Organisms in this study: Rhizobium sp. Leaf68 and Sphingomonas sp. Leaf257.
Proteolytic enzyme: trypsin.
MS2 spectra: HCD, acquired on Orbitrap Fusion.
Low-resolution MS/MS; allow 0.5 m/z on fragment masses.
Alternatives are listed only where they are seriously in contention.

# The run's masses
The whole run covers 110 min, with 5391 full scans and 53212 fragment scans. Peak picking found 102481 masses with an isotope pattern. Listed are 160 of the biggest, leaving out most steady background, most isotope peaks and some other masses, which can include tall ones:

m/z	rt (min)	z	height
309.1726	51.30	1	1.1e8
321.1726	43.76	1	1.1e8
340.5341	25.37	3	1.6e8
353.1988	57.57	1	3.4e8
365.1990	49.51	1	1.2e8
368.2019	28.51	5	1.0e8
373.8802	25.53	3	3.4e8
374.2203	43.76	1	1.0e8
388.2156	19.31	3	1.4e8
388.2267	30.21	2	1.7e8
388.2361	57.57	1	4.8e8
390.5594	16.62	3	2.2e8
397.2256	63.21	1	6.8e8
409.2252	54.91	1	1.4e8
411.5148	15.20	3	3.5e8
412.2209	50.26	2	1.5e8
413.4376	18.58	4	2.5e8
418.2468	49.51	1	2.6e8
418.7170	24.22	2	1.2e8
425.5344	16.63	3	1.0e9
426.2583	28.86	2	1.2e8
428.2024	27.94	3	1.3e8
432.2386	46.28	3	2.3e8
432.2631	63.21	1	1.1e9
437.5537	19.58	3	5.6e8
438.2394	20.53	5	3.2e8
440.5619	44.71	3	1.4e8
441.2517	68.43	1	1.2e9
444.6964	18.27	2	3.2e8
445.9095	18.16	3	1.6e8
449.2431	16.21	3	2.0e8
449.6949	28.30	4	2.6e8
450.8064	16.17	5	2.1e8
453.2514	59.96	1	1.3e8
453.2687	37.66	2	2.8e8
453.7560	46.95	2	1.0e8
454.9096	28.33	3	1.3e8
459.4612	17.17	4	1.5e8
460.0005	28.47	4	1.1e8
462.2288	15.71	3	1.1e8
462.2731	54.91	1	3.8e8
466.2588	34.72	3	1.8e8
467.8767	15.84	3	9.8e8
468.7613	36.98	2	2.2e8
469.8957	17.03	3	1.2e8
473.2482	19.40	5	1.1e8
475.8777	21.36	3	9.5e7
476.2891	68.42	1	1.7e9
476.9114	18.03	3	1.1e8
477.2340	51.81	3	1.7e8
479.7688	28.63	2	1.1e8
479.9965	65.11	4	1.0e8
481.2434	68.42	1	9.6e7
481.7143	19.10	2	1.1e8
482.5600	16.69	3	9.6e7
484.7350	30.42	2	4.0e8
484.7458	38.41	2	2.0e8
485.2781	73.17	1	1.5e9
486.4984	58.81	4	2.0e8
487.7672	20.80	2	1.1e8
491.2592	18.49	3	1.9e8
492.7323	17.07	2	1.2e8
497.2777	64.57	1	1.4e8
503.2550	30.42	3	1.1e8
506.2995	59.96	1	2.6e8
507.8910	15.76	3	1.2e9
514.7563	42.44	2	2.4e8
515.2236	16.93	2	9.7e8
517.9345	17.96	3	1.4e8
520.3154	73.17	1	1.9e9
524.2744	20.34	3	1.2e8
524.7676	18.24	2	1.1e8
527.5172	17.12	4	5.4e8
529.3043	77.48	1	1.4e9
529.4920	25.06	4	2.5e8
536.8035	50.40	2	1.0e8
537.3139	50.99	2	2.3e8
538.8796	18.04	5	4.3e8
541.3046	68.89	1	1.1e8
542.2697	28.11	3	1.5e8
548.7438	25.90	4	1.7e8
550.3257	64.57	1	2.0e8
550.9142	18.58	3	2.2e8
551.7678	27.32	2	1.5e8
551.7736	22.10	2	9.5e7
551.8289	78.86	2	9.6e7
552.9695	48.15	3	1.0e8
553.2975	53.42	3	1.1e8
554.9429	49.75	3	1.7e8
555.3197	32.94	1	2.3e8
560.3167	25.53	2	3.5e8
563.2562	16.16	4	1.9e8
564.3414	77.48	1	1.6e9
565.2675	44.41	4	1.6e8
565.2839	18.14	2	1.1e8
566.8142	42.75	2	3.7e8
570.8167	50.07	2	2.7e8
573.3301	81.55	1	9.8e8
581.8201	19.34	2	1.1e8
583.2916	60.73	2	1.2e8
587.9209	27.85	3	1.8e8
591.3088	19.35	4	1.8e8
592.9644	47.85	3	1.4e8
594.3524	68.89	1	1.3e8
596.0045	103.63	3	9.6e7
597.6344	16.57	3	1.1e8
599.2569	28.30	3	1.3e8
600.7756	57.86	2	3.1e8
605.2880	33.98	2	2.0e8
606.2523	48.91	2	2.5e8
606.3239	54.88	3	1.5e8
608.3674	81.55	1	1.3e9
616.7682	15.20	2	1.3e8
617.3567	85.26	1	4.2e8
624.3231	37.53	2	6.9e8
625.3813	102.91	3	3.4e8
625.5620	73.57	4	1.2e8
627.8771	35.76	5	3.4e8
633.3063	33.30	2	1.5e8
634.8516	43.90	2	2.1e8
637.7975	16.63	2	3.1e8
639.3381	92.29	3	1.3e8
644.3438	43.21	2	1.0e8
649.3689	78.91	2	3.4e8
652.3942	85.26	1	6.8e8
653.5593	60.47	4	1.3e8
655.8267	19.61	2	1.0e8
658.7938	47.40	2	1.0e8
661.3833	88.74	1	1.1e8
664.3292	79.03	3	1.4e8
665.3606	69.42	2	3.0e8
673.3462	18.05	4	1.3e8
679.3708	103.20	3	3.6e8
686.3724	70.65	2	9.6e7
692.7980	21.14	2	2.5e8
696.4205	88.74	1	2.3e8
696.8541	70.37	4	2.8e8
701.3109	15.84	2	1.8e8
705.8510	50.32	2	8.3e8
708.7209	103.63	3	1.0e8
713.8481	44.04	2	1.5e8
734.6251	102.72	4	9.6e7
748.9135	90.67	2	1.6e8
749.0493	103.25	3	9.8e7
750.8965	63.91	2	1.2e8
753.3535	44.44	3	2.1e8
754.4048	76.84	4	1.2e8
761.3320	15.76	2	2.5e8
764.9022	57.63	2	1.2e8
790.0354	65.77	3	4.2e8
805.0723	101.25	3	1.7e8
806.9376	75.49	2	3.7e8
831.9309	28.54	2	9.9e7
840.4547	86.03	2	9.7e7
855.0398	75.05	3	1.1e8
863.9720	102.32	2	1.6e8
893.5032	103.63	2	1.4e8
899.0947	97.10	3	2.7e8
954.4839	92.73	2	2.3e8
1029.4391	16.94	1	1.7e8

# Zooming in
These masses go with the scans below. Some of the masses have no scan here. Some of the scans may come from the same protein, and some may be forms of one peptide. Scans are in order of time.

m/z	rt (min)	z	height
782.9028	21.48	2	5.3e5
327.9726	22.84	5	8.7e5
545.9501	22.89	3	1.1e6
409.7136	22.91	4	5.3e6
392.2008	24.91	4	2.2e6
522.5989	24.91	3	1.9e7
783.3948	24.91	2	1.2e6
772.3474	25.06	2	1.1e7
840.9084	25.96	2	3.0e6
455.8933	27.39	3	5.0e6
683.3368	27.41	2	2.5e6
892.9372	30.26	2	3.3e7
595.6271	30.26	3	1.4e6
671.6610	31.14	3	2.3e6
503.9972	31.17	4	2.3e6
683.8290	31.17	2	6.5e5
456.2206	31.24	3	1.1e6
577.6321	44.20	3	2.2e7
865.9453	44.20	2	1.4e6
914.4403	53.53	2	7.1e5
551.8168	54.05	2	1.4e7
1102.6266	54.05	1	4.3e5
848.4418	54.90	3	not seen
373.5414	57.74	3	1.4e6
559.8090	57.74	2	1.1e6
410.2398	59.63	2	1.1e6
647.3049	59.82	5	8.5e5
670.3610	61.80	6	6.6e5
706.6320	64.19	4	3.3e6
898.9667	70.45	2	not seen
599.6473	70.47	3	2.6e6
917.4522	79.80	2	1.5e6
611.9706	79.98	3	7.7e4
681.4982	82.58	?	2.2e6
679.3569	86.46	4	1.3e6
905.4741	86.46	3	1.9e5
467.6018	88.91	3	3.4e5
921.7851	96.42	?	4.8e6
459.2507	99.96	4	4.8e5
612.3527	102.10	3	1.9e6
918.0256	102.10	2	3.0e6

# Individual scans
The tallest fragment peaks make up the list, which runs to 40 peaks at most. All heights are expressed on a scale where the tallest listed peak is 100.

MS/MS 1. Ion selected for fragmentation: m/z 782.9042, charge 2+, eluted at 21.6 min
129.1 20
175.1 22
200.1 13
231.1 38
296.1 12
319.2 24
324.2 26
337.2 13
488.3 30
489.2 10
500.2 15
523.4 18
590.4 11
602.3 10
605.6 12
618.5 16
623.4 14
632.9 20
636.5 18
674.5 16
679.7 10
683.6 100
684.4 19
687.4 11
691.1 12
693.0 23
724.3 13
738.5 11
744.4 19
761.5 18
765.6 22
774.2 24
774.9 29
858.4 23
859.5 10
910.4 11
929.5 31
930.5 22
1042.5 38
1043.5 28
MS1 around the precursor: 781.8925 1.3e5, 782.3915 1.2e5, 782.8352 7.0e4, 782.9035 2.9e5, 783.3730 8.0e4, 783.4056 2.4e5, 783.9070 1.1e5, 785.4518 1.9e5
Peak assignments: 175.1 = y1 | 488.3 = y4 | 687.4 = y6 | 744.4 = y7 | 858.4 = y8 | 929.5 = y9 | 1042.5 = y10 | 683.6 = y12++ | 200.1 = b2 | 337.2 = b3 | 523.4 = b4 | 636.5 = b5 | 674.5 = y12-H2O++ | 319.2 = b3-H2O | 618.5 = b5-H2O | 774.2 = precursor-H2O++ | 489.2 = y4 M+1 | 859.5 = y8 M+1 | 930.5 = y9 M+1 | 1043.5 = y10 M+1
Top candidate: AKHWLANGAQPTDR
Posterior probability: 99%
Not ruled out: none
From: 30S ribosomal protein S16 (rpsP, A0ABU5LND6, Sphingomonas sanguinis)

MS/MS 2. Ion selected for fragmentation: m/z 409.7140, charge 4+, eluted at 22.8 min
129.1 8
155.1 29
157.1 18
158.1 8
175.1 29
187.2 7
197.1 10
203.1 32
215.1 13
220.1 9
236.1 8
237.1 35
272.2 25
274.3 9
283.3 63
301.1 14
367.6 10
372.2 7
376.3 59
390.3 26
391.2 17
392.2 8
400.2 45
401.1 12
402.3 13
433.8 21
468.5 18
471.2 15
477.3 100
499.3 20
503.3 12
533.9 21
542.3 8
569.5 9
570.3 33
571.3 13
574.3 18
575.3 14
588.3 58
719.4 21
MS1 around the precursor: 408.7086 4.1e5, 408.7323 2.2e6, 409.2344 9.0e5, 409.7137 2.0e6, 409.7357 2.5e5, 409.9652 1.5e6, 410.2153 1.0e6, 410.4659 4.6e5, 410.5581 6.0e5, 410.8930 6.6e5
Peak assignments: 175.1 = y1 | 272.2 = y2 | 283.3 = y4++ | 376.3 = y6++ | 433.8 = y7++ | 477.3 = y8++ | 533.9 = y9++ | 569.5 = y10++ | 237.1 = b2 | 400.2 = b3 | 499.3 = b4 | 570.3 = b5 | 157.1 = y1-H2O | 372.2 = a3 | 471.2 = a4 | 542.3 = a5 | 401.1 = b3 M+1 | 571.3 = b5 M+1
Top candidate: VHYVAISDADRHPR
Posterior probability: 99%
Not ruled out: none
From: Glycosyl transferase (NS258_08075, A0A147J9Q6, Sphingomonas sanguinis)

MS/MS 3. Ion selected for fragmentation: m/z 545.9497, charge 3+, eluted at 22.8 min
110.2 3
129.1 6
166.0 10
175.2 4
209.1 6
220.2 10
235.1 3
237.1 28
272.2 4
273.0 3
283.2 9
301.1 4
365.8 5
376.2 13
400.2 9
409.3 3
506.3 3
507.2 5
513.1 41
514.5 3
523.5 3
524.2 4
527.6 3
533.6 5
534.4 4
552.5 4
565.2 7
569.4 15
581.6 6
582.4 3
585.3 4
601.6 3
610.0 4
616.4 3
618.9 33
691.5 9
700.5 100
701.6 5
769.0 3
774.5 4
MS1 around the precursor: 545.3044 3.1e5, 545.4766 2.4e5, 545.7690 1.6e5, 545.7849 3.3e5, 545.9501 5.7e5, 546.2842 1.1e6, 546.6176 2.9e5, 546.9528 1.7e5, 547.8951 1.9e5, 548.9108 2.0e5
The same neutral mass as scan 2, at another charge and at about the same time. Shared peaks include scan 2's b2, b3, y1, y2, y4++, y6++ and y10++.
Peak assignments: 175.2 = y1 | 272.2 = y2 | 409.3 = y3 | 565.2 = y4 | 283.2 = y4++ | 376.2 = y6++ | 569.4 = y10++ | 618.9 = y11++ | 700.5 = y12++ | 769.0 = y13++ | 513.1 = y13+++ | 237.1 = b2 | 400.2 = b3 | 691.5 = y12-H2O++ | 209.1 = a2
Top candidate: VHYVAISDADRHPR
Posterior probability: 99%
Not ruled out: none
From: Glycosyl transferase (NS258_08075, A0A147J9Q6, Sphingomonas sanguinis)

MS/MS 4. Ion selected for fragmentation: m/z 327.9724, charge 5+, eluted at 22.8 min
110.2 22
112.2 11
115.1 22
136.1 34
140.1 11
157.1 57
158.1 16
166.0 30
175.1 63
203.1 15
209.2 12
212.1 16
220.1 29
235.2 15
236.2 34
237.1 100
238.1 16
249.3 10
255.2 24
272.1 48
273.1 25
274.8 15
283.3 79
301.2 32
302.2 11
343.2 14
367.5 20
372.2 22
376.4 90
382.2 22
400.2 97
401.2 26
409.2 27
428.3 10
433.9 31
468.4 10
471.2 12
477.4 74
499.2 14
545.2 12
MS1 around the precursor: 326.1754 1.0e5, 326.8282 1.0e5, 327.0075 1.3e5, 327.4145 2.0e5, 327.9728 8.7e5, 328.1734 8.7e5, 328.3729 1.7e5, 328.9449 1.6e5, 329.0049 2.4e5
The same neutral mass as scan 2, at another charge and at about the same time. Recurring here: that scan's b3, b4, y1, y2, y4++, y6++, y7++ and y8++.
Peak assignments: 175.1 = y1 | 272.1 = y2 | 409.2 = y3 | 283.3 = y4++ | 376.4 = y6++ | 433.9 = y7++ | 477.4 = y8++ | 237.1 = b2 | 400.2 = b3 | 499.2 = b4 | 157.1 = y1-H2O | 255.2 = y2-NH3 | 382.2 = b3-H2O | 209.2 = a2 | 372.2 = a3 | 471.2 = a4 | 136.1 = Y immonium | 401.2 = b3 M+1
Top candidate: VHYVAISDADRHPR
Posterior probability: 99%
Not ruled out: none
From: Glycosyl transferase (NS258_08075, A0A147J9Q6, Sphingomonas sanguinis)

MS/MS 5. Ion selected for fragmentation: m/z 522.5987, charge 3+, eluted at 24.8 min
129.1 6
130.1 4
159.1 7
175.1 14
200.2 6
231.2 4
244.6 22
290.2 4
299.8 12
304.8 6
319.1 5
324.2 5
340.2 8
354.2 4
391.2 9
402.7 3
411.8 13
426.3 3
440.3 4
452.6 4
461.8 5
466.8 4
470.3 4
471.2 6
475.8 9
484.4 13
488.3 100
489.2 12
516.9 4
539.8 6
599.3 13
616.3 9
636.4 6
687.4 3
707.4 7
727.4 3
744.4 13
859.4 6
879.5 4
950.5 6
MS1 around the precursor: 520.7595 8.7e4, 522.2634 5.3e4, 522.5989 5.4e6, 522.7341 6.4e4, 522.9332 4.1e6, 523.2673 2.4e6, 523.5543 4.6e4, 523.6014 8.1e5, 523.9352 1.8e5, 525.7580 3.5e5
Compared with scan 1, this peptide measures about 0.98 Da heavier. The peaks in common include scan 1's b2, b5, y1, y4 and y7.
Peak assignments: 175.1 = y1 | 290.2 = y2 | 391.2 = y3 | 488.3 = y4 | 244.6 = y4++ | 616.3 = y5 | 744.4 = y7 | 859.4 = y8 | 200.2 = b2 | 636.4 = b5 | 707.4 = b6 | 411.8 = b7++ | 879.5 = b8 | 440.3 = b8++ | 950.5 = b9 | 475.8 = b9++ | 539.8 = b10++ | 470.3 = y4-H2O | 471.2 = y4-NH3 | 599.3 = y5-NH3 | 727.4 = y7-NH3 | 402.7 = b7-H2O++ | 466.8 = b9-H2O++ | 159.1 = W immonium | 489.2 = y4 M+1
Top candidate: AKHWLAN(deam)GAQPTDR
Posterior probability: 99%
Not ruled out: none
From: 30S ribosomal protein S16 (rpsP, A0ABU5LND6, Sphingomonas sanguinis)

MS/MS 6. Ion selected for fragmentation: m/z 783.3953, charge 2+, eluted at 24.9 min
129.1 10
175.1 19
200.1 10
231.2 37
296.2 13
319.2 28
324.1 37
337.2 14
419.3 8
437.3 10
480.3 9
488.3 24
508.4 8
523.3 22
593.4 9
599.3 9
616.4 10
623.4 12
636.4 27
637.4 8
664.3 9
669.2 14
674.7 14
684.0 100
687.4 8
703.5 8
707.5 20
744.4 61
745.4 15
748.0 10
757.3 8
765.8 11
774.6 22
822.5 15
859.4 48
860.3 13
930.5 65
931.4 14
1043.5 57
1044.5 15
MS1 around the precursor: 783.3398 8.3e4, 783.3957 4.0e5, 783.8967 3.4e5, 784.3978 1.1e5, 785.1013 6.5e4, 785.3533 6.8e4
Same neutral mass as scan 5, at another charge and at about the same time. Shared peaks include that scan's b2, b5, b6, y1, y4, y5, y7 and y8.
Peak assignments: 175.1 = y1 | 488.3 = y4 | 616.4 = y5 | 687.4 = y6 | 744.4 = y7 | 859.4 = y8 | 930.5 = y9 | 1043.5 = y10 | 684.0 = y12++ | 748.0 = y13++ | 200.1 = b2 | 337.2 = b3 | 523.3 = b4 | 636.4 = b5 | 707.5 = b6 | 822.5 = b7 | 599.3 = y5-NH3 | 319.2 = b3-H2O | 774.6 = precursor-H2O++ | 637.4 = b5 M+1 | 745.4 = y7 M+1 | 860.3 = y8 M+1 | 931.4 = y9 M+1 | 1044.5 = y10 M+1
Top candidate: AKHWLAN(deam)GAQPTDR
Posterior probability: 99%
Not ruled out: none
From: 30S ribosomal protein S16 (rpsP, A0ABU5LND6, Sphingomonas sanguinis)

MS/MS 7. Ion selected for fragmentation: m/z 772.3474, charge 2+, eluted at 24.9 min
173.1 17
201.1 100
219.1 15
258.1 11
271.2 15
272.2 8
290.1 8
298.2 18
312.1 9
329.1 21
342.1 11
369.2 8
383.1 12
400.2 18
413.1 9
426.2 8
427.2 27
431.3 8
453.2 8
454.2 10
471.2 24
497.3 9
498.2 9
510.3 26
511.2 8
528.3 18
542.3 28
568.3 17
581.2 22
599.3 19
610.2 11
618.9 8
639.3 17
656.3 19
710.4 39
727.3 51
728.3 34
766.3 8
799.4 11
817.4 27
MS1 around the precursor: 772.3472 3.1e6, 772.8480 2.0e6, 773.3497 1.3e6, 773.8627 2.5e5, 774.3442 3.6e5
Peak assignments: 219.1 = y2 | 290.1 = y3 | 817.4 = y8 | 271.2 = b3 | 400.2 = b4 | 471.2 = b5 | 542.3 = b6 | 656.3 = b7 | 727.3 = b8 | 201.1 = y2-H2O | 799.4 = y8-H2O | 383.1 = b4-NH3 | 453.2 = b5-H2O | 454.2 = b5-NH3 | 639.3 = b7-NH3 | 710.4 = b8-NH3
Top candidate: AAQEAANAPAEETAEA
Posterior probability: 99%
Not ruled out: none
From: 30S ribosomal protein S16 (rpsP, A0ABU5LND6, Sphingomonas sanguinis)

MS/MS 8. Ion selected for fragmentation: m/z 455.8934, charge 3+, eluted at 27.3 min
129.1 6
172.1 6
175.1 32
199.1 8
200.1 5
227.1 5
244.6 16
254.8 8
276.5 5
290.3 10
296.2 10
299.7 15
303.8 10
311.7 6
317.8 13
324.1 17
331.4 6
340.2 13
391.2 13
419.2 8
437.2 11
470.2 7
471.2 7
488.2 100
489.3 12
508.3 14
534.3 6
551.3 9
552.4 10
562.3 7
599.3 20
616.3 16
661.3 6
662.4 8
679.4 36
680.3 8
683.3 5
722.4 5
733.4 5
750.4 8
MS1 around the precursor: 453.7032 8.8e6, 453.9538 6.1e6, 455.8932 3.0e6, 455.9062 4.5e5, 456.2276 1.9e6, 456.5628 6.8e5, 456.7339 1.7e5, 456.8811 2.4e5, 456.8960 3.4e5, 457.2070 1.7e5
Against scan 1, the neutral mass is about 199.14 Da lighter. The peaks in common include scan 1's y1 and y4. Moved by the same mass: that scan's b4 to 324.1 (b2 here), b5 to 437.2 (b3 here).
Peak assignments: 175.1 = y1 | 290.3 = y2 | 391.2 = y3 | 488.2 = y4 | 244.6 = y4++ | 616.3 = y5 | 324.1 = b2 | 437.2 = b3 | 508.3 = b4 | 254.8 = b4++ | 311.7 = b5++ | 679.4 = b6 | 340.2 = b6++ | 750.4 = b7 | 470.2 = y4-H2O | 599.3 = y5-NH3 | 419.2 = b3-H2O | 661.3 = b6-H2O | 662.4 = b6-NH3 | 733.4 = b7-NH3 | 296.2 = a2 | 489.3 = y4 M+1 | 680.3 = b6 M+1
Top candidate: HWLANGAQPTDR
Posterior probability: 99%
Not ruled out: none
From: 30S ribosomal protein S16 (rpsP, A0ABU5LND6, Sphingomonas sanguinis)

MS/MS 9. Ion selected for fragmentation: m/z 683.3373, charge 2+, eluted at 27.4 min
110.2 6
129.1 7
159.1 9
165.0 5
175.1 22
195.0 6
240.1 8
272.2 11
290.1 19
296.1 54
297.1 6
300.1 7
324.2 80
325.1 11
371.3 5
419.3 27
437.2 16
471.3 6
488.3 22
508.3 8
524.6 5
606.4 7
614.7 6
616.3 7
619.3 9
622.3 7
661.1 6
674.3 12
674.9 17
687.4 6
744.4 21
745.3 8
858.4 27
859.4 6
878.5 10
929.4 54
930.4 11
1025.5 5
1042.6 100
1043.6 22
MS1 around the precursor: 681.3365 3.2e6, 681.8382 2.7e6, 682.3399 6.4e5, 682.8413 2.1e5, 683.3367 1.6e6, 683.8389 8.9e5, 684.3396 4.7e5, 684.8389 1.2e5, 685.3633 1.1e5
Same neutral mass as scan 8, at another charge and at about the same time. Shared peaks include scan 8's b2, b3, b4, y1, y2, y4 and y5.
Peak assignments: 175.1 = y1 | 290.1 = y2 | 488.3 = y4 | 616.3 = y5 | 687.4 = y6 | 744.4 = y7 | 858.4 = y8 | 929.4 = y9 | 1042.6 = y10 | 324.2 = b2 | 437.2 = b3 | 508.3 = b4 | 622.3 = b5 | 878.5 = b8 | 272.2 = y2-H2O | 471.3 = y4-NH3 | 1025.5 = y10-NH3 | 419.3 = b3-H2O | 296.1 = a2 | 674.3 = precursor-H2O++ | 159.1 = W immonium | 745.3 = y7 M+1 | 859.4 = y8 M+1 | 930.4 = y9 M+1 | 1043.6 = y10 M+1
Top candidate: HWLANGAQPTDR
Posterior probability: 99%
Not ruled out: none
From: 30S ribosomal protein S16 (rpsP, A0ABU5LND6, Sphingomonas sanguinis)

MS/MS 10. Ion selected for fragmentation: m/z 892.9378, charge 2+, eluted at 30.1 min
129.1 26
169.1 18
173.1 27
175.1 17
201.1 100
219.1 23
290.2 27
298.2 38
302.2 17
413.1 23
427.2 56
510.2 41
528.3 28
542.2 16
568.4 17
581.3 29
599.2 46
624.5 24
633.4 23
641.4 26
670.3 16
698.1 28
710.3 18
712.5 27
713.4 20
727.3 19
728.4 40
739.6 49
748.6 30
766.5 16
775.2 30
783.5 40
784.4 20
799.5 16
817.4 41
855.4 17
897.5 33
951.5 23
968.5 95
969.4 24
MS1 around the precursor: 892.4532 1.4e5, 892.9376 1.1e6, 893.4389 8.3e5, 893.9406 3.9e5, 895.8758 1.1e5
Against scan 7, this peptide measures about 241.18 Da heavier. The peaks in common include scan 7's y2, y3 and y8. Moved by the same mass: scan 7's b4 to 641.4 (b6 here), b5 to 712.5 (b7 here), b6 to 783.5 (b8 here), b7 to 897.5 (b9 here), b8 to 968.5 (b10 here).
Peak assignments: 219.1 = y2 | 290.2 = y3 | 817.4 = y8 | 641.4 = b6 | 712.5 = b7 | 783.5 = b8 | 897.5 = b9 | 968.5 = b10 | 633.4 = b13++ | 698.1 = b14++ | 748.6 = b15++ | 201.1 = y2-H2O | 766.5 = b8-NH3 | 951.5 = b10-NH3 | 784.4 = b8 M+1 | 969.4 = b10 M+1
Top candidate: LKAAQEAANAPAEETAEA
Posterior probability: 99%
Not ruled out: none
From: 30S ribosomal protein S16 (rpsP, A0ABU5LND6, Sphingomonas sanguinis)

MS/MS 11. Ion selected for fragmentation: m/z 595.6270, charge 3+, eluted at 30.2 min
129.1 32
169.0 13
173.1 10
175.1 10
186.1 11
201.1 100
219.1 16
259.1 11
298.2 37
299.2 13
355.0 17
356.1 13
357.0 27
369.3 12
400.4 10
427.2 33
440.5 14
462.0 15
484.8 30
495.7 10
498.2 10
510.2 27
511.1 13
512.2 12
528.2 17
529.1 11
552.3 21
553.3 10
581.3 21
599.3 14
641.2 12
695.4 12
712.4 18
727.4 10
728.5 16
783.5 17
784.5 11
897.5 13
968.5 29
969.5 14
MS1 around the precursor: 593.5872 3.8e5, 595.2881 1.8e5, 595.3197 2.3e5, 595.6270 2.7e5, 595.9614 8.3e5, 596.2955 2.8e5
The same neutral mass as scan 10, in a different charge state and at about the same time. Shared peaks include scan 10's b6, b7, b8, b9, b10 and y2.
Peak assignments: 219.1 = y2 | 641.2 = b6 | 712.4 = b7 | 357.0 = b7++ | 783.5 = b8 | 897.5 = b9 | 968.5 = b10 | 484.8 = b10++ | 201.1 = y2-H2O | 695.4 = b7-NH3 | 969.5 = b10 M+1
Top candidate: LKAAQEAANAPAEETAEA
Posterior probability: 90%
Not ruled out: none
From: 30S ribosomal protein S16 (rpsP, A0ABU5LND6, Sphingomonas sanguinis)

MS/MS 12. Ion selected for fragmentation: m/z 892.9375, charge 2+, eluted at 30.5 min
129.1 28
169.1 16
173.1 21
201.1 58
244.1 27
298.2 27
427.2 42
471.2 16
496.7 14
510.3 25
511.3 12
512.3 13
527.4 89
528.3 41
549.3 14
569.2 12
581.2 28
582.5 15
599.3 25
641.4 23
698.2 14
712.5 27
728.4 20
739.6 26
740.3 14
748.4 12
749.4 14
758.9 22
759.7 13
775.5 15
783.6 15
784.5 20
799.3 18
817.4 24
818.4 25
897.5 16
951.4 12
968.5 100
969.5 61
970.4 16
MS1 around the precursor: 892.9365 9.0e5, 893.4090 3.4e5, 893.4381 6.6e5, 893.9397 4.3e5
Same precursor as scan 10 and at about the same time. Recurring here: scan 10's b6, b7, b8, b9, b10, b15++ and y8.
Peak assignments: 817.4 = y8 | 512.3 = b5 | 641.4 = b6 | 712.5 = b7 | 783.6 = b8 | 897.5 = b9 | 968.5 = b10 | 748.4 = b15++ | 201.1 = y2-H2O | 969.5 = b10 M+1
Top candidate: LKAAQEAANAPAEETAEA
Posterior probability: 99%
Not ruled out: none
From: 30S ribosomal protein S16 (rpsP, A0ABU5LND6, Sphingomonas sanguinis)

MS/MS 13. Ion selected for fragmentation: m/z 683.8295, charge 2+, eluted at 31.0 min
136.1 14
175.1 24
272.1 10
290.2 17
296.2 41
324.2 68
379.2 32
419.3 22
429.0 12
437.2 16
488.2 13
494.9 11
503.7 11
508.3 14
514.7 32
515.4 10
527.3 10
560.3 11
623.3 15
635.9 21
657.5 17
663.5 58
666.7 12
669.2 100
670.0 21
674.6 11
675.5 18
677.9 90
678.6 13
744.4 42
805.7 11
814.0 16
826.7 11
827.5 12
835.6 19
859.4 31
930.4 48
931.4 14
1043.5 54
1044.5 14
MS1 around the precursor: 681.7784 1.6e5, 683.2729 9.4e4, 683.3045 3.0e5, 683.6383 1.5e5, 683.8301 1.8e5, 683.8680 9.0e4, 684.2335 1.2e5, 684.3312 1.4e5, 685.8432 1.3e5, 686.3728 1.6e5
Relative to scan 9, the neutral mass is about 0.98 Da heavier. The peaks in common include scan 9's b2, b3, b4, y1, y2, y4 and y7.
Peak assignments: 175.1 = y1 | 290.2 = y2 | 488.2 = y4 | 744.4 = y7 | 859.4 = y8 | 930.4 = y9 | 1043.5 = y10 | 324.2 = b2 | 437.2 = b3 | 508.3 = b4 | 623.3 = b5 | 272.1 = y2-H2O | 419.3 = b3-H2O | 296.2 = a2 | 931.4 = y9 M+1 | 1044.5 = y10 M+1
Top candidate: HWLAN(deam)GAQPTDR
Posterior probability: 99%
Not ruled out: none
From: 30S ribosomal protein S16 (rpsP, A0ABU5LND6, Sphingomonas sanguinis)

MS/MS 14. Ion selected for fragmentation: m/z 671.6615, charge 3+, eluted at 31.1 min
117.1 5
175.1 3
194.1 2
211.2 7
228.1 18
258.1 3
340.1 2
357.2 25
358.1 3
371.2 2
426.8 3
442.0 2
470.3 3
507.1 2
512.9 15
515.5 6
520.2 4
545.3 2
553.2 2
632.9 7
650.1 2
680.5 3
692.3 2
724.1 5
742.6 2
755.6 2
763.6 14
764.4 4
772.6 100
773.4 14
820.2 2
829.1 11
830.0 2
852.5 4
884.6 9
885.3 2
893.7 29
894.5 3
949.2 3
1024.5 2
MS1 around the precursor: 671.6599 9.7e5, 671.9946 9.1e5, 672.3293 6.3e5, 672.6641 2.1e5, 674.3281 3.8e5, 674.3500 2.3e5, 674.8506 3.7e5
Peak assignments: 175.1 = y1 | 852.5 = y6 | 426.8 = y6++ | 1024.5 = y8 | 512.9 = y8++ | 680.5 = y11++ | 724.1 = y12++ | 772.6 = y13++ | 829.1 = y14++ | 893.7 = y15++ | 228.1 = b2 | 357.2 = b3 | 470.3 = b4 | 763.6 = y13-H2O++ | 884.6 = y15-H2O++ | 211.2 = b2-NH3 | 340.1 = b3-NH3 | 358.1 = b3 M+1
Top candidate: VQEIPSGYDGDKYRTER
Posterior probability: 99%
Not ruled out: none
From: S9 family peptidase (N4G62_04395, A0ABU5LMV2, Sphingomonas sanguinis)

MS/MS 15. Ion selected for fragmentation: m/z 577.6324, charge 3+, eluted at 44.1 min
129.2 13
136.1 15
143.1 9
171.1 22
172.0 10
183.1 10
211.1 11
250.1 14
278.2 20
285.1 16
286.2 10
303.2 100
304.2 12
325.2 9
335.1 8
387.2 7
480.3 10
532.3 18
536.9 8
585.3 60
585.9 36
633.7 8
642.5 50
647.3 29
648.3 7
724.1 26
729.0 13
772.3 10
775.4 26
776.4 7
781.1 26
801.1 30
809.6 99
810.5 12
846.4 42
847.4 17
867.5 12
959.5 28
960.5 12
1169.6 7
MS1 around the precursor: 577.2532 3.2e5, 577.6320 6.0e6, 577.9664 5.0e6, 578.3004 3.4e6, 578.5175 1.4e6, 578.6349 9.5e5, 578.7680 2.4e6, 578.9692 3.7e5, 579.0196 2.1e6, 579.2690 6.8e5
Peak assignments: 303.2 = y2 | 532.3 = y4 | 647.3 = y5 | 775.4 = y6 | 846.4 = y7 | 959.5 = y8 | 480.3 = y8++ | 536.9 = y9++ | 1169.6 = y10 | 585.3 = y10++ | 642.5 = y11++ | 724.1 = y12++ | 781.1 = y13++ | 809.6 = y14++ | 171.1 = b2 | 285.1 = b3 | 387.2 = b7++ | 867.5 = b8-H2O | 143.1 = a2 or b3++ | 136.1 = Y immonium | 648.3 = y5 M+1 | 776.4 = y6 M+1 | 847.4 = y7 M+1 | 960.5 = y8 M+1
Top candidate: IGNYNPLLAKDNDQR
Posterior probability: 99%
Not ruled out: none
From: 30S ribosomal protein S16 (rpsP, A0ABU5LND6, Sphingomonas sanguinis)

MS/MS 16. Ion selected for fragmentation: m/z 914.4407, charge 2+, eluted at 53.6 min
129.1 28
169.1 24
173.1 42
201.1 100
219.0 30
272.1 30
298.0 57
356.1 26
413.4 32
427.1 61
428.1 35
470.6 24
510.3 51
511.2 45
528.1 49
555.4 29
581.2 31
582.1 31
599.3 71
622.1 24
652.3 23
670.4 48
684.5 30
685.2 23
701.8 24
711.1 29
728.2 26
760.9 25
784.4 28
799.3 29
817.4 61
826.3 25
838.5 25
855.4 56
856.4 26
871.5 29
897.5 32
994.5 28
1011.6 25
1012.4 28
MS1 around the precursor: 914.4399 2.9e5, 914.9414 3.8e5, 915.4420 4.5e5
Peak assignments: 219.0 = y2 | 817.4 = y8 | 356.1 = b3 | 427.1 = b4 | 555.4 = b5 | 684.5 = b6 | 826.3 = b8 | 1011.6 = b10 | 799.3 = y8-H2O | 994.5 = b10-NH3 | 129.1 = a1
Top candidate: (carb)-LKAAQEAANAPAEETAEA
Posterior probability: 35%
Not ruled out: none
From: 30S ribosomal protein S16 (rpsP, A0ABU5LND6, Sphingomonas sanguinis), if the peptide is right

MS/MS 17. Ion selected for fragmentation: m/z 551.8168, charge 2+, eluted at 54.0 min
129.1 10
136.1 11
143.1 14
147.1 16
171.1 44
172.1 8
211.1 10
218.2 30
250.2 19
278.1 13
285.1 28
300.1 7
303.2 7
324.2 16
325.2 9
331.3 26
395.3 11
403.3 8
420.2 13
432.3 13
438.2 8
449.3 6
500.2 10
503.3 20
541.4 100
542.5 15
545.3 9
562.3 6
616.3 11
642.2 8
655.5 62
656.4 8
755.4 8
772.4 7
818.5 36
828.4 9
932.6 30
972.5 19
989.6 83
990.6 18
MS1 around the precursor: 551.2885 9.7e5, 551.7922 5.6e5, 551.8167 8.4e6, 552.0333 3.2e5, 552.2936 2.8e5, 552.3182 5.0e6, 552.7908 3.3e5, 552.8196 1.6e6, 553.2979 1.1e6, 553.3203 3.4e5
Compared with scan 15, the neutral mass is about 628.26 Da lighter. The peaks in common include scan 15's b2 and b3. Moved by the same mass: scan 15's y6 to 147.1 (y1 here), y7 to 218.2 (y2 here), y8 to 331.3 (y3 here), y10 to 541.4 (y5 here).
Peak assignments: 147.1 = y1 | 218.2 = y2 | 331.3 = y3 | 541.4 = y5 | 655.5 = y6 | 818.5 = y7 | 932.6 = y8 | 989.6 = y9 | 171.1 = b2 | 285.1 = b3 | 562.3 = b5 | 772.4 = b7 | 129.1 = y1-H2O | 972.5 = y9-NH3 | 545.3 = b5-NH3 | 642.2 = b6-NH3 | 755.4 = b7-NH3 | 143.1 = a2 | 420.2 = a4 | 136.1 = Y immonium | 542.5 = y5 M+1 | 656.4 = y6 M+1 | 990.6 = y9 M+1
Top candidate: IGNYNPLLAK
Posterior probability: 99%
Not ruled out: none
From: 30S ribosomal protein S16 (rpsP, A0ABU5LND6, Sphingomonas sanguinis)

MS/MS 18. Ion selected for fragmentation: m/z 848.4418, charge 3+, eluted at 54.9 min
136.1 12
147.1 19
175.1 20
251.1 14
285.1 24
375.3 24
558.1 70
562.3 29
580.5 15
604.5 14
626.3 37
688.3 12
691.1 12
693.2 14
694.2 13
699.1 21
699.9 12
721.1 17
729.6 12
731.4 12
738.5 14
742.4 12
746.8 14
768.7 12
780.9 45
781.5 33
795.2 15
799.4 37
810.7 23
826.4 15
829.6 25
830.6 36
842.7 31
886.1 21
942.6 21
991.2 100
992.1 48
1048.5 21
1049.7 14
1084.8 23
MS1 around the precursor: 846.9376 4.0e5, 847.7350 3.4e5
Peak assignments: 175.1 = y1 | 375.3 = y3 | 731.4 = y6 | 830.6 = y7 | 558.1 = y9++ | 829.6 = y14++ | 886.1 = y15++ | 942.6 = y16++ | 991.2 = y17++ | 1048.5 = y18++ | 699.1 = y18+++ | 810.7 = y21+++ | 285.1 = b3 | 562.3 = b5 | 721.1 = y12-H2O++ | 1084.8 = b19++ or b10 | 136.1 = Y immonium
Top candidate: IGNYNPLLAKDNDQRVQLDAER as its M+1 isotope
Posterior probability: 99%
Not ruled out: none
From: 30S ribosomal protein S16 (rpsP, A0ABU5LND6, Sphingomonas sanguinis)

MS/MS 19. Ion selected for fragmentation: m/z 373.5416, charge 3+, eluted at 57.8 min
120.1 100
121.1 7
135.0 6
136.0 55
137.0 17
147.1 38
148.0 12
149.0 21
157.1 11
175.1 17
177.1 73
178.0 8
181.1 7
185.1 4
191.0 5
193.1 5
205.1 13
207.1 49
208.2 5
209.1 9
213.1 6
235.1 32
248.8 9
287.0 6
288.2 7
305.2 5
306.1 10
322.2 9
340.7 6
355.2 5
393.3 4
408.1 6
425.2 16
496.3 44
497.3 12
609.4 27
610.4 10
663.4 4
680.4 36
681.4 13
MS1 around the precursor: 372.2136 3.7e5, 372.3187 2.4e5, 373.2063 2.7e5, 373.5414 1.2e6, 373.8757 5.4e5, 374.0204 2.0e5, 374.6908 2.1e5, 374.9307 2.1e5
Peak assignments: 175.1 = y1 | 288.2 = y2 | 425.2 = y3 | 213.1 = y3++ | 496.3 = y4 | 248.8 = y4++ | 609.4 = y5 | 305.2 = y5++ | 680.4 = y6 | 340.7 = y6++ | 205.1 = b2 | 157.1 = y1-H2O | 663.4 = y6-NH3 | 177.1 = a2 | 120.1 = F immonium | 136.0 = Y immonium | 497.3 = y4 M+1 | 610.4 = y5 M+1 | 681.4 = y6 M+1
Top candidate: GFAYAIAHIR
Posterior probability: 99%
Not ruled out: none
From: S9 family peptidase (N4G62_04395, A0ABU5LMV2, Sphingomonas sanguinis)

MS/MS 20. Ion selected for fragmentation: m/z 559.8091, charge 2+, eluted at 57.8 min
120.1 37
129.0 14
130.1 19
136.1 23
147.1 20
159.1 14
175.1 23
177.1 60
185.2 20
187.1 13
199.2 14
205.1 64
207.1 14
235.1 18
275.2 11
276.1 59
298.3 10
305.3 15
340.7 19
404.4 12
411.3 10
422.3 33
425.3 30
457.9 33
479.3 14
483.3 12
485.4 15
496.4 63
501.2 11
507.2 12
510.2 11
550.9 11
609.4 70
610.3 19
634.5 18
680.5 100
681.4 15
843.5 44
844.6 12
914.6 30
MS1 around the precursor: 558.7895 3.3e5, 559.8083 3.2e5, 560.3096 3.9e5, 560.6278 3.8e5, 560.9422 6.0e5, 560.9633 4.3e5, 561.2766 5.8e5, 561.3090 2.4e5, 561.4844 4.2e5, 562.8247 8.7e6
Same neutral mass as scan 19, in a different charge state and at about the same time. The peaks in common include that scan's b2, y1, y3, y4, y5, y5++, y6 and y6++.
Peak assignments: 175.1 = y1 | 425.3 = y3 | 496.4 = y4 | 609.4 = y5 | 305.3 = y5++ | 680.5 = y6 | 340.7 = y6++ | 843.5 = y7 | 422.3 = y7++ | 914.6 = y8 | 457.9 = y8++ | 205.1 = b2 | 276.1 = b3 | 510.2 = b5 | 479.3 = y4-NH3 | 187.1 = b2-H2O | 177.1 = a2 | 411.3 = a4 | 550.9 = precursor-H2O++ | 120.1 = F immonium | 136.1 = Y immonium | 610.3 = y5 M+1 | 681.4 = y6 M+1 | 844.6 = y7 M+1
Top candidate: GFAYAIAHIR
Posterior probability: 99%
Not ruled out: none
From: S9 family peptidase (N4G62_04395, A0ABU5LMV2, Sphingomonas sanguinis)

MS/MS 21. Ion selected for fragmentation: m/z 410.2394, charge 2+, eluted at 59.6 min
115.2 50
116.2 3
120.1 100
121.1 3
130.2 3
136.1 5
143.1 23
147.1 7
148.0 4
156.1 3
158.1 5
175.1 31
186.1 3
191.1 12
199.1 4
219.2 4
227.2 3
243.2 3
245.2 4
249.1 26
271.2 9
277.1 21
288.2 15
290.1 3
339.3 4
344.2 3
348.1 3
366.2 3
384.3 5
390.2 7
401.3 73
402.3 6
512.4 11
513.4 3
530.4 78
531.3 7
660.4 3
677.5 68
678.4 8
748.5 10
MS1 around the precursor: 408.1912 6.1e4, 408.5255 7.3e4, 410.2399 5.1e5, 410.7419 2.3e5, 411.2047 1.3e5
Peak assignments: 175.1 = y1 | 288.2 = y2 | 530.4 = y4 | 677.5 = y5 | 339.3 = y5++ | 748.5 = y6 | 143.1 = b2 | 290.1 = b3 | 158.1 = y1-NH3 | 271.2 = y2-NH3 | 384.3 = y3-NH3 | 512.4 = y4-H2O | 660.4 = y5-NH3 | 115.2 = a2 | 120.1 = F immonium | 531.3 = y4 M+1 | 678.4 = y5 M+1
Top candidate: AAFELIR
Posterior probability: 98%
Not ruled out: none
From: S9 family peptidase (N4G62_04395, A0ABU5LMV2, Sphingomonas sanguinis)

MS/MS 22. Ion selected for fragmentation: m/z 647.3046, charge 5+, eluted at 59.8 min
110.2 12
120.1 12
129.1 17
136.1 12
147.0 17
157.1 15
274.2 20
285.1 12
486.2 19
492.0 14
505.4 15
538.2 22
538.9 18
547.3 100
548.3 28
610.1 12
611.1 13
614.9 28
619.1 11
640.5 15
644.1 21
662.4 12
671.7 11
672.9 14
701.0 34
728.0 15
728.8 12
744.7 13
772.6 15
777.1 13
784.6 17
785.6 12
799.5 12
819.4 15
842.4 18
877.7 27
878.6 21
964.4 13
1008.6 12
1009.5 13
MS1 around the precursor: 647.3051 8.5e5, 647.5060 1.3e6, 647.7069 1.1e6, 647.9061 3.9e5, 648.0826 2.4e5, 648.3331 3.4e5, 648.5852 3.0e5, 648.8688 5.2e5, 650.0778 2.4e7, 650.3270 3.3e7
Peak assignments: 547.3 = y4 | 274.2 = y4++ | 662.4 = y5 | 614.9 = y10++ | 157.1 = y1-H2O | 671.7 = y17+++ or y11++ | 110.2 = H immonium | 120.1 = F immonium | 136.1 = Y immonium | 548.3 = y4 M+1
Top candidate: KEGREYDVDEHDGTLFIHTNDVDPQFR
Posterior probability: 90%
Not ruled out: none
From: S9 family peptidase (N4G62_04395, A0ABU5LMV2, Sphingomonas sanguinis)

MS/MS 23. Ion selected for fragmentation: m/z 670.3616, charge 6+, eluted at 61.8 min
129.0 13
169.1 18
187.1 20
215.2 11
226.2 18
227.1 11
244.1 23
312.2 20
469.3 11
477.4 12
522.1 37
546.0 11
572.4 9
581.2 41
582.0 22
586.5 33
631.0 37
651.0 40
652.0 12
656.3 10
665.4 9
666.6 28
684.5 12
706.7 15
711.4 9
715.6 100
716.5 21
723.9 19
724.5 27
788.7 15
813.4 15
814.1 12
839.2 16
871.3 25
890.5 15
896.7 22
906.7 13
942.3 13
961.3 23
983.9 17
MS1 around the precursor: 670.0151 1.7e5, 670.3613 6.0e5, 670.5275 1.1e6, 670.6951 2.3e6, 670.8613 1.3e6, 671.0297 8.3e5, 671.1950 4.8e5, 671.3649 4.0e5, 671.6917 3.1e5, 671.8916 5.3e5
Peak assignments: no assignments
Top candidate: unidentified

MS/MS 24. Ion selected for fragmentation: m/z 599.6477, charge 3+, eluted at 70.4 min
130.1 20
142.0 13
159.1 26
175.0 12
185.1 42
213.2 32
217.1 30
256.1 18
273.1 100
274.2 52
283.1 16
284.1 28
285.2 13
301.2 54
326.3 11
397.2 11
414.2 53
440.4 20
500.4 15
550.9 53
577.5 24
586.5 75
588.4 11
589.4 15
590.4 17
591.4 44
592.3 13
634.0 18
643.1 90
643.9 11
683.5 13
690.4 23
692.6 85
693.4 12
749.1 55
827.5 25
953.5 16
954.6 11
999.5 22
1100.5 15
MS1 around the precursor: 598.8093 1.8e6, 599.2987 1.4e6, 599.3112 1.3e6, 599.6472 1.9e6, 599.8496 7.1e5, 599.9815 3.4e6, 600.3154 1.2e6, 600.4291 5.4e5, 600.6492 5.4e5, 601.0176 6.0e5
Peak assignments: 175.0 = y1 | 274.2 = y2 | 591.4 = y5 | 690.4 = y6 | 827.5 = y7 | 999.5 = y9 | 500.4 = y9++ | 1100.5 = y10 | 550.9 = y10++ | 586.5 = y11++ | 643.1 = y12++ | 692.6 = y13++ | 749.1 = y14++ | 301.2 = b2 | 414.2 = b3 | 256.1 = y2-H2O | 577.5 = y11-H2O++ | 634.0 = y12-H2O++ | 683.5 = y13-H2O++ | 283.1 = b2-H2O | 284.1 = b2-NH3 | 397.2 = b3-NH3 | 953.5 = b9-NH3 | 273.1 = a2 | 159.1 = W immonium | 592.3 = y5 M+1 | 954.6 = b9-NH3 M+1
Top candidate: NWIVIATGDHVTSEVR
Posterior probability: 99%
Not ruled out: none
From: S9 family peptidase (N4G62_04395, A0ABU5LMV2, Sphingomonas sanguinis)

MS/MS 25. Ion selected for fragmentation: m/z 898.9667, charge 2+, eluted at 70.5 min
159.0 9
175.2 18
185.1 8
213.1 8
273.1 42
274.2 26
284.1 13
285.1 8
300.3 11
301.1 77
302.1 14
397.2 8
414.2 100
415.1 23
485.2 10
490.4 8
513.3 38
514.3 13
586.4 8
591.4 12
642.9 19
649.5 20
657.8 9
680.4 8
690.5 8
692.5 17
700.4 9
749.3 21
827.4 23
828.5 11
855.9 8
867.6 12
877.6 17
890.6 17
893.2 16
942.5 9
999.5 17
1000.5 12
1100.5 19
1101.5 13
Same neutral mass as scan 24, at another charge and at about the same time. Recurring here: that scan's y5, y6, y7, y9, y10, y11++, y12++ and y13++.
Peak assignments: 175.2 = y1 | 274.2 = y2 | 490.4 = y4 | 591.4 = y5 | 690.5 = y6 | 827.4 = y7 | 942.5 = y8 | 999.5 = y9 | 1100.5 = y10 | 586.4 = y11++ | 642.9 = y12++ | 692.5 = y13++ | 301.1 = b2 | 414.2 = b3 | 513.3 = b4 | 284.1 = b2-NH3 | 397.2 = b3-NH3 | 680.4 = b6-NH3 | 273.1 = a2 | 485.2 = a4 | 159.0 = W immonium | 415.1 = b3 M+1 | 514.3 = b4 M+1 | 828.5 = y7 M+1 | 1000.5 = y9 M+1 | 1101.5 = y10 M+1
Top candidate: NWIVIATGDHVTSEVR
Posterior probability: 99%
Not ruled out: none
From: S9 family peptidase (N4G62_04395, A0ABU5LMV2, Sphingomonas sanguinis)

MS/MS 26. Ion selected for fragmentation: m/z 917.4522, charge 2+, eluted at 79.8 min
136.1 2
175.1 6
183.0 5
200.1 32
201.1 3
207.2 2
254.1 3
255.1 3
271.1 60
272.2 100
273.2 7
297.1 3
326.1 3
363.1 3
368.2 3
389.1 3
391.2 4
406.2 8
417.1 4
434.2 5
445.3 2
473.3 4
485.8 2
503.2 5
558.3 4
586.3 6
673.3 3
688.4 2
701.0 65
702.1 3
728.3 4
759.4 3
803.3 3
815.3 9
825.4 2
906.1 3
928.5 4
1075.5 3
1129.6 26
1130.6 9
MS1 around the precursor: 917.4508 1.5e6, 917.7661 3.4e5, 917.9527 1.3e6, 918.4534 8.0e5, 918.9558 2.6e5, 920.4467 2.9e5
Peak assignments: 175.1 = y1 | 272.2 = y2 | 728.3 = y7 | 815.3 = y8 | 928.5 = y9 | 1075.5 = y10 | 701.0 = y13++ | 200.1 = b2 | 271.1 = b3 | 434.2 = b4 | 759.4 = b7 | 183.0 = b2-NH3 | 254.1 = b3-NH3 | 417.1 = b4-NH3 | 406.2 = a4 | 503.2 = a5 | 136.1 = Y immonium
Top candidate: AQAYPPMFISGGLNDPR
Posterior probability: 99%
Not ruled out: none
From: S9 family peptidase (N4G62_04395, A0ABU5LMV2, Sphingomonas sanguinis)

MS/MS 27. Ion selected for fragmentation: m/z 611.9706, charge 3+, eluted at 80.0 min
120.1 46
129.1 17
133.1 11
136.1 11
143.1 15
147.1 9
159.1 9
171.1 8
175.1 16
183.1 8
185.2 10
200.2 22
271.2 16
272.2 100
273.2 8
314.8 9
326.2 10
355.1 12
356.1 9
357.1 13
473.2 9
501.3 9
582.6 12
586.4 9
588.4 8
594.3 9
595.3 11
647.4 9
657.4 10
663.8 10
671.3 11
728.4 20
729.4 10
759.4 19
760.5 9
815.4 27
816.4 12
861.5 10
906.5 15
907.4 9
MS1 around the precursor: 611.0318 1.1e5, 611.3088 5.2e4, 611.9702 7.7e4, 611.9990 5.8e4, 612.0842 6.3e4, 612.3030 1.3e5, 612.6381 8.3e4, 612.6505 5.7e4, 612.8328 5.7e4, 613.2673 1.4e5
The same neutral mass as scan 26, at another charge and at about the same time. The peaks in common include that scan's b2, b3, b7, y1, y2, y7 and y8.
Peak assignments: 175.1 = y1 | 272.2 = y2 | 501.3 = y4 | 671.3 = y6 | 728.4 = y7 | 815.4 = y8 | 200.2 = b2 | 271.2 = b3 | 759.4 = b7 | 906.5 = b8 | 582.6 = b11++ | 183.1 = b2-NH3 | 120.1 = F immonium | 136.1 = Y immonium | 729.4 = y7 M+1 | 760.5 = b7 M+1 | 816.4 = y8 M+1 | 907.4 = b8 M+1
Top candidate: AQAYPPMFISGGLNDPR
Posterior probability: 99%
Not ruled out: none
From: S9 family peptidase (N4G62_04395, A0ABU5LMV2, Sphingomonas sanguinis)

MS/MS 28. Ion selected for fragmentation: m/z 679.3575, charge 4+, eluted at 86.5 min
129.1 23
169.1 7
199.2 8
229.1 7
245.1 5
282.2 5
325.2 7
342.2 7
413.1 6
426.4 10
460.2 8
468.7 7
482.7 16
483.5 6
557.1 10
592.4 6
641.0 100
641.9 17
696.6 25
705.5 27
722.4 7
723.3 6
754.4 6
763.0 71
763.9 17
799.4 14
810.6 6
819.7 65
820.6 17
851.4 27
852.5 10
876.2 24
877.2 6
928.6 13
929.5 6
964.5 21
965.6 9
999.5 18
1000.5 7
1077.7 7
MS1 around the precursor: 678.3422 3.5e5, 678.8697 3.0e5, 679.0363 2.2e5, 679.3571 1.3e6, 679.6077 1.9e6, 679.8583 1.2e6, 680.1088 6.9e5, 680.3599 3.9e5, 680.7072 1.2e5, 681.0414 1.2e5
Peak assignments: 799.4 = y6 | 928.6 = y7 | 999.5 = y8 | 557.1 = y9++ | 592.4 = y10++ | 641.0 = y11++ | 705.5 = y12++ | 763.0 = y13++ | 819.7 = y14++ | 876.2 = y15++ | 325.2 = b3 | 722.4 = b8 | 851.4 = b9 | 426.4 = b9++ | 964.5 = b10 | 482.7 = b10++ | 1077.7 = b11 | 696.6 = y12-H2O++ | 810.6 = y14-H2O++ | 852.5 = b9 M+1 | 929.5 = y7 M+1 | 965.6 = b10 M+1 | 1000.5 = y8 M+1
Top candidate: KPVAGGPDELLLDEPALAEGKEYFR
Posterior probability: 99%
Not ruled out: none
From: S9 family peptidase (N4G62_04395, A0ABU5LMV2, Sphingomonas sanguinis)

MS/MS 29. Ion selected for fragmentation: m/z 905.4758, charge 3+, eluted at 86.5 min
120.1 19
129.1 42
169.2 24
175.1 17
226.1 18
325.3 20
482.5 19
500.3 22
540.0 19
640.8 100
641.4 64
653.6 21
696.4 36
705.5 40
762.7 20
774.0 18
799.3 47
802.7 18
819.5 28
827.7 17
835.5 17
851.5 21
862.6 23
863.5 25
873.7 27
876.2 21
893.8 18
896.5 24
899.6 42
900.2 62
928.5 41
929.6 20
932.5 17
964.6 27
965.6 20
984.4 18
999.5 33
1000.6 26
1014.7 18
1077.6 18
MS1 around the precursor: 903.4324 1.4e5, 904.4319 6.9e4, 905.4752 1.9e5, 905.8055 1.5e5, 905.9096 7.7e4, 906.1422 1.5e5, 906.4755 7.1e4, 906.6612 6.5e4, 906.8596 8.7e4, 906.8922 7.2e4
The same neutral mass as scan 28, at another charge and at about the same time. Shared peaks include that scan's y6, y7, y8, y11++, y12++, y13++, y14++ and y15++.
Peak assignments: 175.1 = y1 | 799.3 = y6 | 928.5 = y7 | 999.5 = y8 | 500.3 = y8++ | 640.8 = y11++ | 705.5 = y12++ | 762.7 = y13++ | 819.5 = y14++ | 876.2 = y15++ | 932.5 = y16++ | 774.0 = y21+++ | 226.1 = b2 | 325.3 = b3 | 851.5 = b9 | 964.6 = b10 | 1077.6 = b11 | 653.6 = b13++ | 893.8 = b18++ | 696.4 = y12-H2O++ | 899.6 = precursor-H2O+++ | 120.1 = F immonium | 929.6 = y7 M+1 | 965.6 = b10 M+1 | 1000.6 = y8 M+1
Top candidate: KPVAGGPDELLLDEPALAEGKEYFR
Posterior probability: 99%
Not ruled out: none
From: S9 family peptidase (N4G62_04395, A0ABU5LMV2, Sphingomonas sanguinis)

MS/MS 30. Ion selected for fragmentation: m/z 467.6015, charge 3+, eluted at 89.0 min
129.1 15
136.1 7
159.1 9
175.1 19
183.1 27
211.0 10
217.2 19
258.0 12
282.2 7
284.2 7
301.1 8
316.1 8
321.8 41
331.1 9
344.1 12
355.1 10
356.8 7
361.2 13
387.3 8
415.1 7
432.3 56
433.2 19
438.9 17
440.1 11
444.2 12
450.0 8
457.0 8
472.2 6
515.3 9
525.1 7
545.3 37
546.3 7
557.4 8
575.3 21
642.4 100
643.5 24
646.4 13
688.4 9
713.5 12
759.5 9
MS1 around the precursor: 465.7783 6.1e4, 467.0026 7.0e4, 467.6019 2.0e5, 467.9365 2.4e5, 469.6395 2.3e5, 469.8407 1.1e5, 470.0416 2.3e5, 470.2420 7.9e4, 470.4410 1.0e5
Peak assignments: 175.1 = y1 | 361.2 = y2 | 432.3 = y3 | 545.3 = y4 | 642.4 = y5 | 321.8 = y5++ | 713.5 = y6 | 444.2 = b4 | 575.3 = b5 | 688.4 = b6 | 759.5 = b7 | 355.1 = b3-H2O | 557.4 = b5-H2O | 159.1 = W immonium | 433.2 = y3 M+1 | 546.3 = y4 M+1 | 643.5 = y5 M+1
Top candidate: MKIAMLAPIAWR
Posterior probability: 95%
Not ruled out: none
From: Glycosyl transferase (NS258_08075, A0A147J9Q6, Sphingomonas sanguinis)

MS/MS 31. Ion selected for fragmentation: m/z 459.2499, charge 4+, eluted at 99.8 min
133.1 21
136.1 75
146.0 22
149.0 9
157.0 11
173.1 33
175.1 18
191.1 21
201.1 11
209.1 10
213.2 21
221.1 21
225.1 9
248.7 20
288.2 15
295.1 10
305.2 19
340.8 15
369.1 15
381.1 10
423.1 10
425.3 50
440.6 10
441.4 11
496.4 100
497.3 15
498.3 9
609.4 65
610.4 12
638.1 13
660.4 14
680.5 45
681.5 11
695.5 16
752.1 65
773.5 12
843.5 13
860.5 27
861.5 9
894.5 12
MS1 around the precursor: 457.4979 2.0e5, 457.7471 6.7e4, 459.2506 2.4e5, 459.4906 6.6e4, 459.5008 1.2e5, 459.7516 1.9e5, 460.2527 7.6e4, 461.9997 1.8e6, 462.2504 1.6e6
Compared with scan 20, the neutral mass is about 715.37 Da heavier. Recurring here: scan 20's y1, y3, y4, y5, y5++, y6, y6++ and y7.
Peak assignments: 175.1 = y1 | 288.2 = y2 | 425.3 = y3 | 213.2 = y3++ | 496.4 = y4 | 248.7 = y4++ | 609.4 = y5 | 305.2 = y5++ | 680.5 = y6 | 340.8 = y6++ | 843.5 = y7 | 638.1 = y11++ | 695.5 = y12++ | 752.1 = y13++ | 773.5 = b7 | 201.1 = b2-H2O | 191.1 = a2 | 136.1 = Y immonium | 497.3 = y4 M+1 | 610.4 = y5 M+1 | 681.5 = y6 M+1
Top candidate: MSLLDRGFAYAIAHIR
Posterior probability: 99%
Not ruled out: none
From: S9 family peptidase (N4G62_04395, A0ABU5LMV2, Sphingomonas sanguinis)

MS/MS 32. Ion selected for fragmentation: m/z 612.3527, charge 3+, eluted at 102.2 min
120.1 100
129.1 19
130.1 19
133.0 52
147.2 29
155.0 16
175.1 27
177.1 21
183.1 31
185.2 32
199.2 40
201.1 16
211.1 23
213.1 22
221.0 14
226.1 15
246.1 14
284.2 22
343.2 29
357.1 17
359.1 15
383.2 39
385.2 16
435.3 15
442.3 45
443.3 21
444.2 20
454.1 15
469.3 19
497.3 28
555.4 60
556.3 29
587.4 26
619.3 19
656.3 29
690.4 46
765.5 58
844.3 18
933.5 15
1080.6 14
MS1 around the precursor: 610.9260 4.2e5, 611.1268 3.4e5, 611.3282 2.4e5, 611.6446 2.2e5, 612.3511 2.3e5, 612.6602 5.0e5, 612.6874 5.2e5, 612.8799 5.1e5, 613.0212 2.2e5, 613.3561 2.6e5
Peak assignments: 175.1 = y1 | 343.2 = y3 | 442.3 = y4 | 555.4 = y5 | 765.5 = y7 | 383.2 = y7++ | 199.2 = a2 | 120.1 = F immonium | 556.3 = y5 M+1
Top candidate: LLPADNVFAEPILVAPR
Posterior probability: 90%
Not ruled out: none
From: S9 family peptidase (N4G62_04395, A0ABU5LMV2, Sphingomonas sanguinis)

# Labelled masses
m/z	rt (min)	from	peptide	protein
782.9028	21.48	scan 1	AKHWLANGAQPTDR	rpsP
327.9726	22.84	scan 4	VHYVAISDADRHPR	Glycosyl transferase (A0A147J9Q6)
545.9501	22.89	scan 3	VHYVAISDADRHPR	Glycosyl transferase (A0A147J9Q6)
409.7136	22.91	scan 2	VHYVAISDADRHPR	Glycosyl transferase (A0A147J9Q6)
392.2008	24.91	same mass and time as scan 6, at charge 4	AKHWLAN(deam)GAQPTDR	rpsP
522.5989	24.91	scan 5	AKHWLAN(deam)GAQPTDR	rpsP
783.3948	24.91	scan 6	AKHWLAN(deam)GAQPTDR	rpsP
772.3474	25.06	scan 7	AAQEAANAPAEETAEA	rpsP
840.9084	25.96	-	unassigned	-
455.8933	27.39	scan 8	HWLANGAQPTDR	rpsP
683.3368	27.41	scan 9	HWLANGAQPTDR	rpsP
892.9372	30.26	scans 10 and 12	LKAAQEAANAPAEETAEA	rpsP
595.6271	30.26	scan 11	LKAAQEAANAPAEETAEA	rpsP
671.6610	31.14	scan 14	VQEIPSGYDGDKYRTER	S9 family peptidase (A0ABU5LMV2)
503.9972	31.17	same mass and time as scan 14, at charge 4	VQEIPSGYDGDKYRTER	S9 family peptidase (A0ABU5LMV2)
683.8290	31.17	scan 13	HWLAN(deam)GAQPTDR	rpsP
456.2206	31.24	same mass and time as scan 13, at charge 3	HWLAN(deam)GAQPTDR	rpsP
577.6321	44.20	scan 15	IGNYNPLLAKDNDQR	rpsP
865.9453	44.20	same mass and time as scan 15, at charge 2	IGNYNPLLAKDNDQR	rpsP
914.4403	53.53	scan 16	(carb)-LKAAQEAANAPAEETAEA (only a guess)	rpsP, if the peptide is right
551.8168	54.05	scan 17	IGNYNPLLAK	rpsP
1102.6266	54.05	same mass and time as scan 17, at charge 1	IGNYNPLLAK	rpsP
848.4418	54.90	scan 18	IGNYNPLLAKDNDQRVQLDAER as its M+1 isotope	rpsP
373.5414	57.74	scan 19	GFAYAIAHIR	S9 family peptidase (A0ABU5LMV2)
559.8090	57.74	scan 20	GFAYAIAHIR	S9 family peptidase (A0ABU5LMV2)
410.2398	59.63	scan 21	AAFELIR	S9 family peptidase (A0ABU5LMV2)
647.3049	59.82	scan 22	KEGREYDVDEHDGTLFIHTNDVDPQFR	S9 family peptidase (A0ABU5LMV2)
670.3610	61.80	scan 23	unassigned	-
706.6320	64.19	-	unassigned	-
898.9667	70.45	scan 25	NWIVIATGDHVTSEVR	S9 family peptidase (A0ABU5LMV2)
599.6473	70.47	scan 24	NWIVIATGDHVTSEVR	S9 family peptidase (A0ABU5LMV2)
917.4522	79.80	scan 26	AQAYPPMFISGGLNDPR	S9 family peptidase (A0ABU5LMV2)
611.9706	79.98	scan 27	AQAYPPMFISGGLNDPR	S9 family peptidase (A0ABU5LMV2)
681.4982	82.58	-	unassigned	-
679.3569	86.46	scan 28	KPVAGGPDELLLDEPALAEGKEYFR	S9 family peptidase (A0ABU5LMV2)
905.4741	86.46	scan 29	KPVAGGPDELLLDEPALAEGKEYFR	S9 family peptidase (A0ABU5LMV2)
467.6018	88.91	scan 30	MKIAMLAPIAWR	Glycosyl transferase (A0A147J9Q6)
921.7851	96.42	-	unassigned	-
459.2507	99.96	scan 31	MSLLDRGFAYAIAHIR	S9 family peptidase (A0ABU5LMV2)
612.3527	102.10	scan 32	LLPADNVFAEPILVAPR	S9 family peptidase (A0ABU5LMV2)
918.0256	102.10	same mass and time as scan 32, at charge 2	LLPADNVFAEPILVAPR	S9 family peptidase (A0ABU5LMV2)

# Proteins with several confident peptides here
- Scans 1, 5, 6, 7, 8, 9, 10, 11, 12, 13, 15, 17 and 18: 7 peptides of 30S ribosomal protein S16 (rpsP, A0ABU5LND6, Sphingomonas sanguinis). These scans cover residues 37-72 and 111-128 of its 128 residues. Scan 16 may belong here too.
- Scans 2, 3, 4 and 30: 2 peptides of Glycosyl transferase (NS258_08075, A0A147J9Q6, Sphingomonas sanguinis). These scans cover residues 1-12 and 132-145 of its 335 residues.
- Scans 14, 19, 20, 21, 22, 24, 25, 26, 27, 28, 29, 31 and 32: 9 peptides of S9 family peptidase (N4G62_04395, A0ABU5LMV2, Sphingomonas sanguinis). These scans cover residues 110-134, 240-299, 409-425, 475-490, 595-601 and 611-627 of its 688 residues.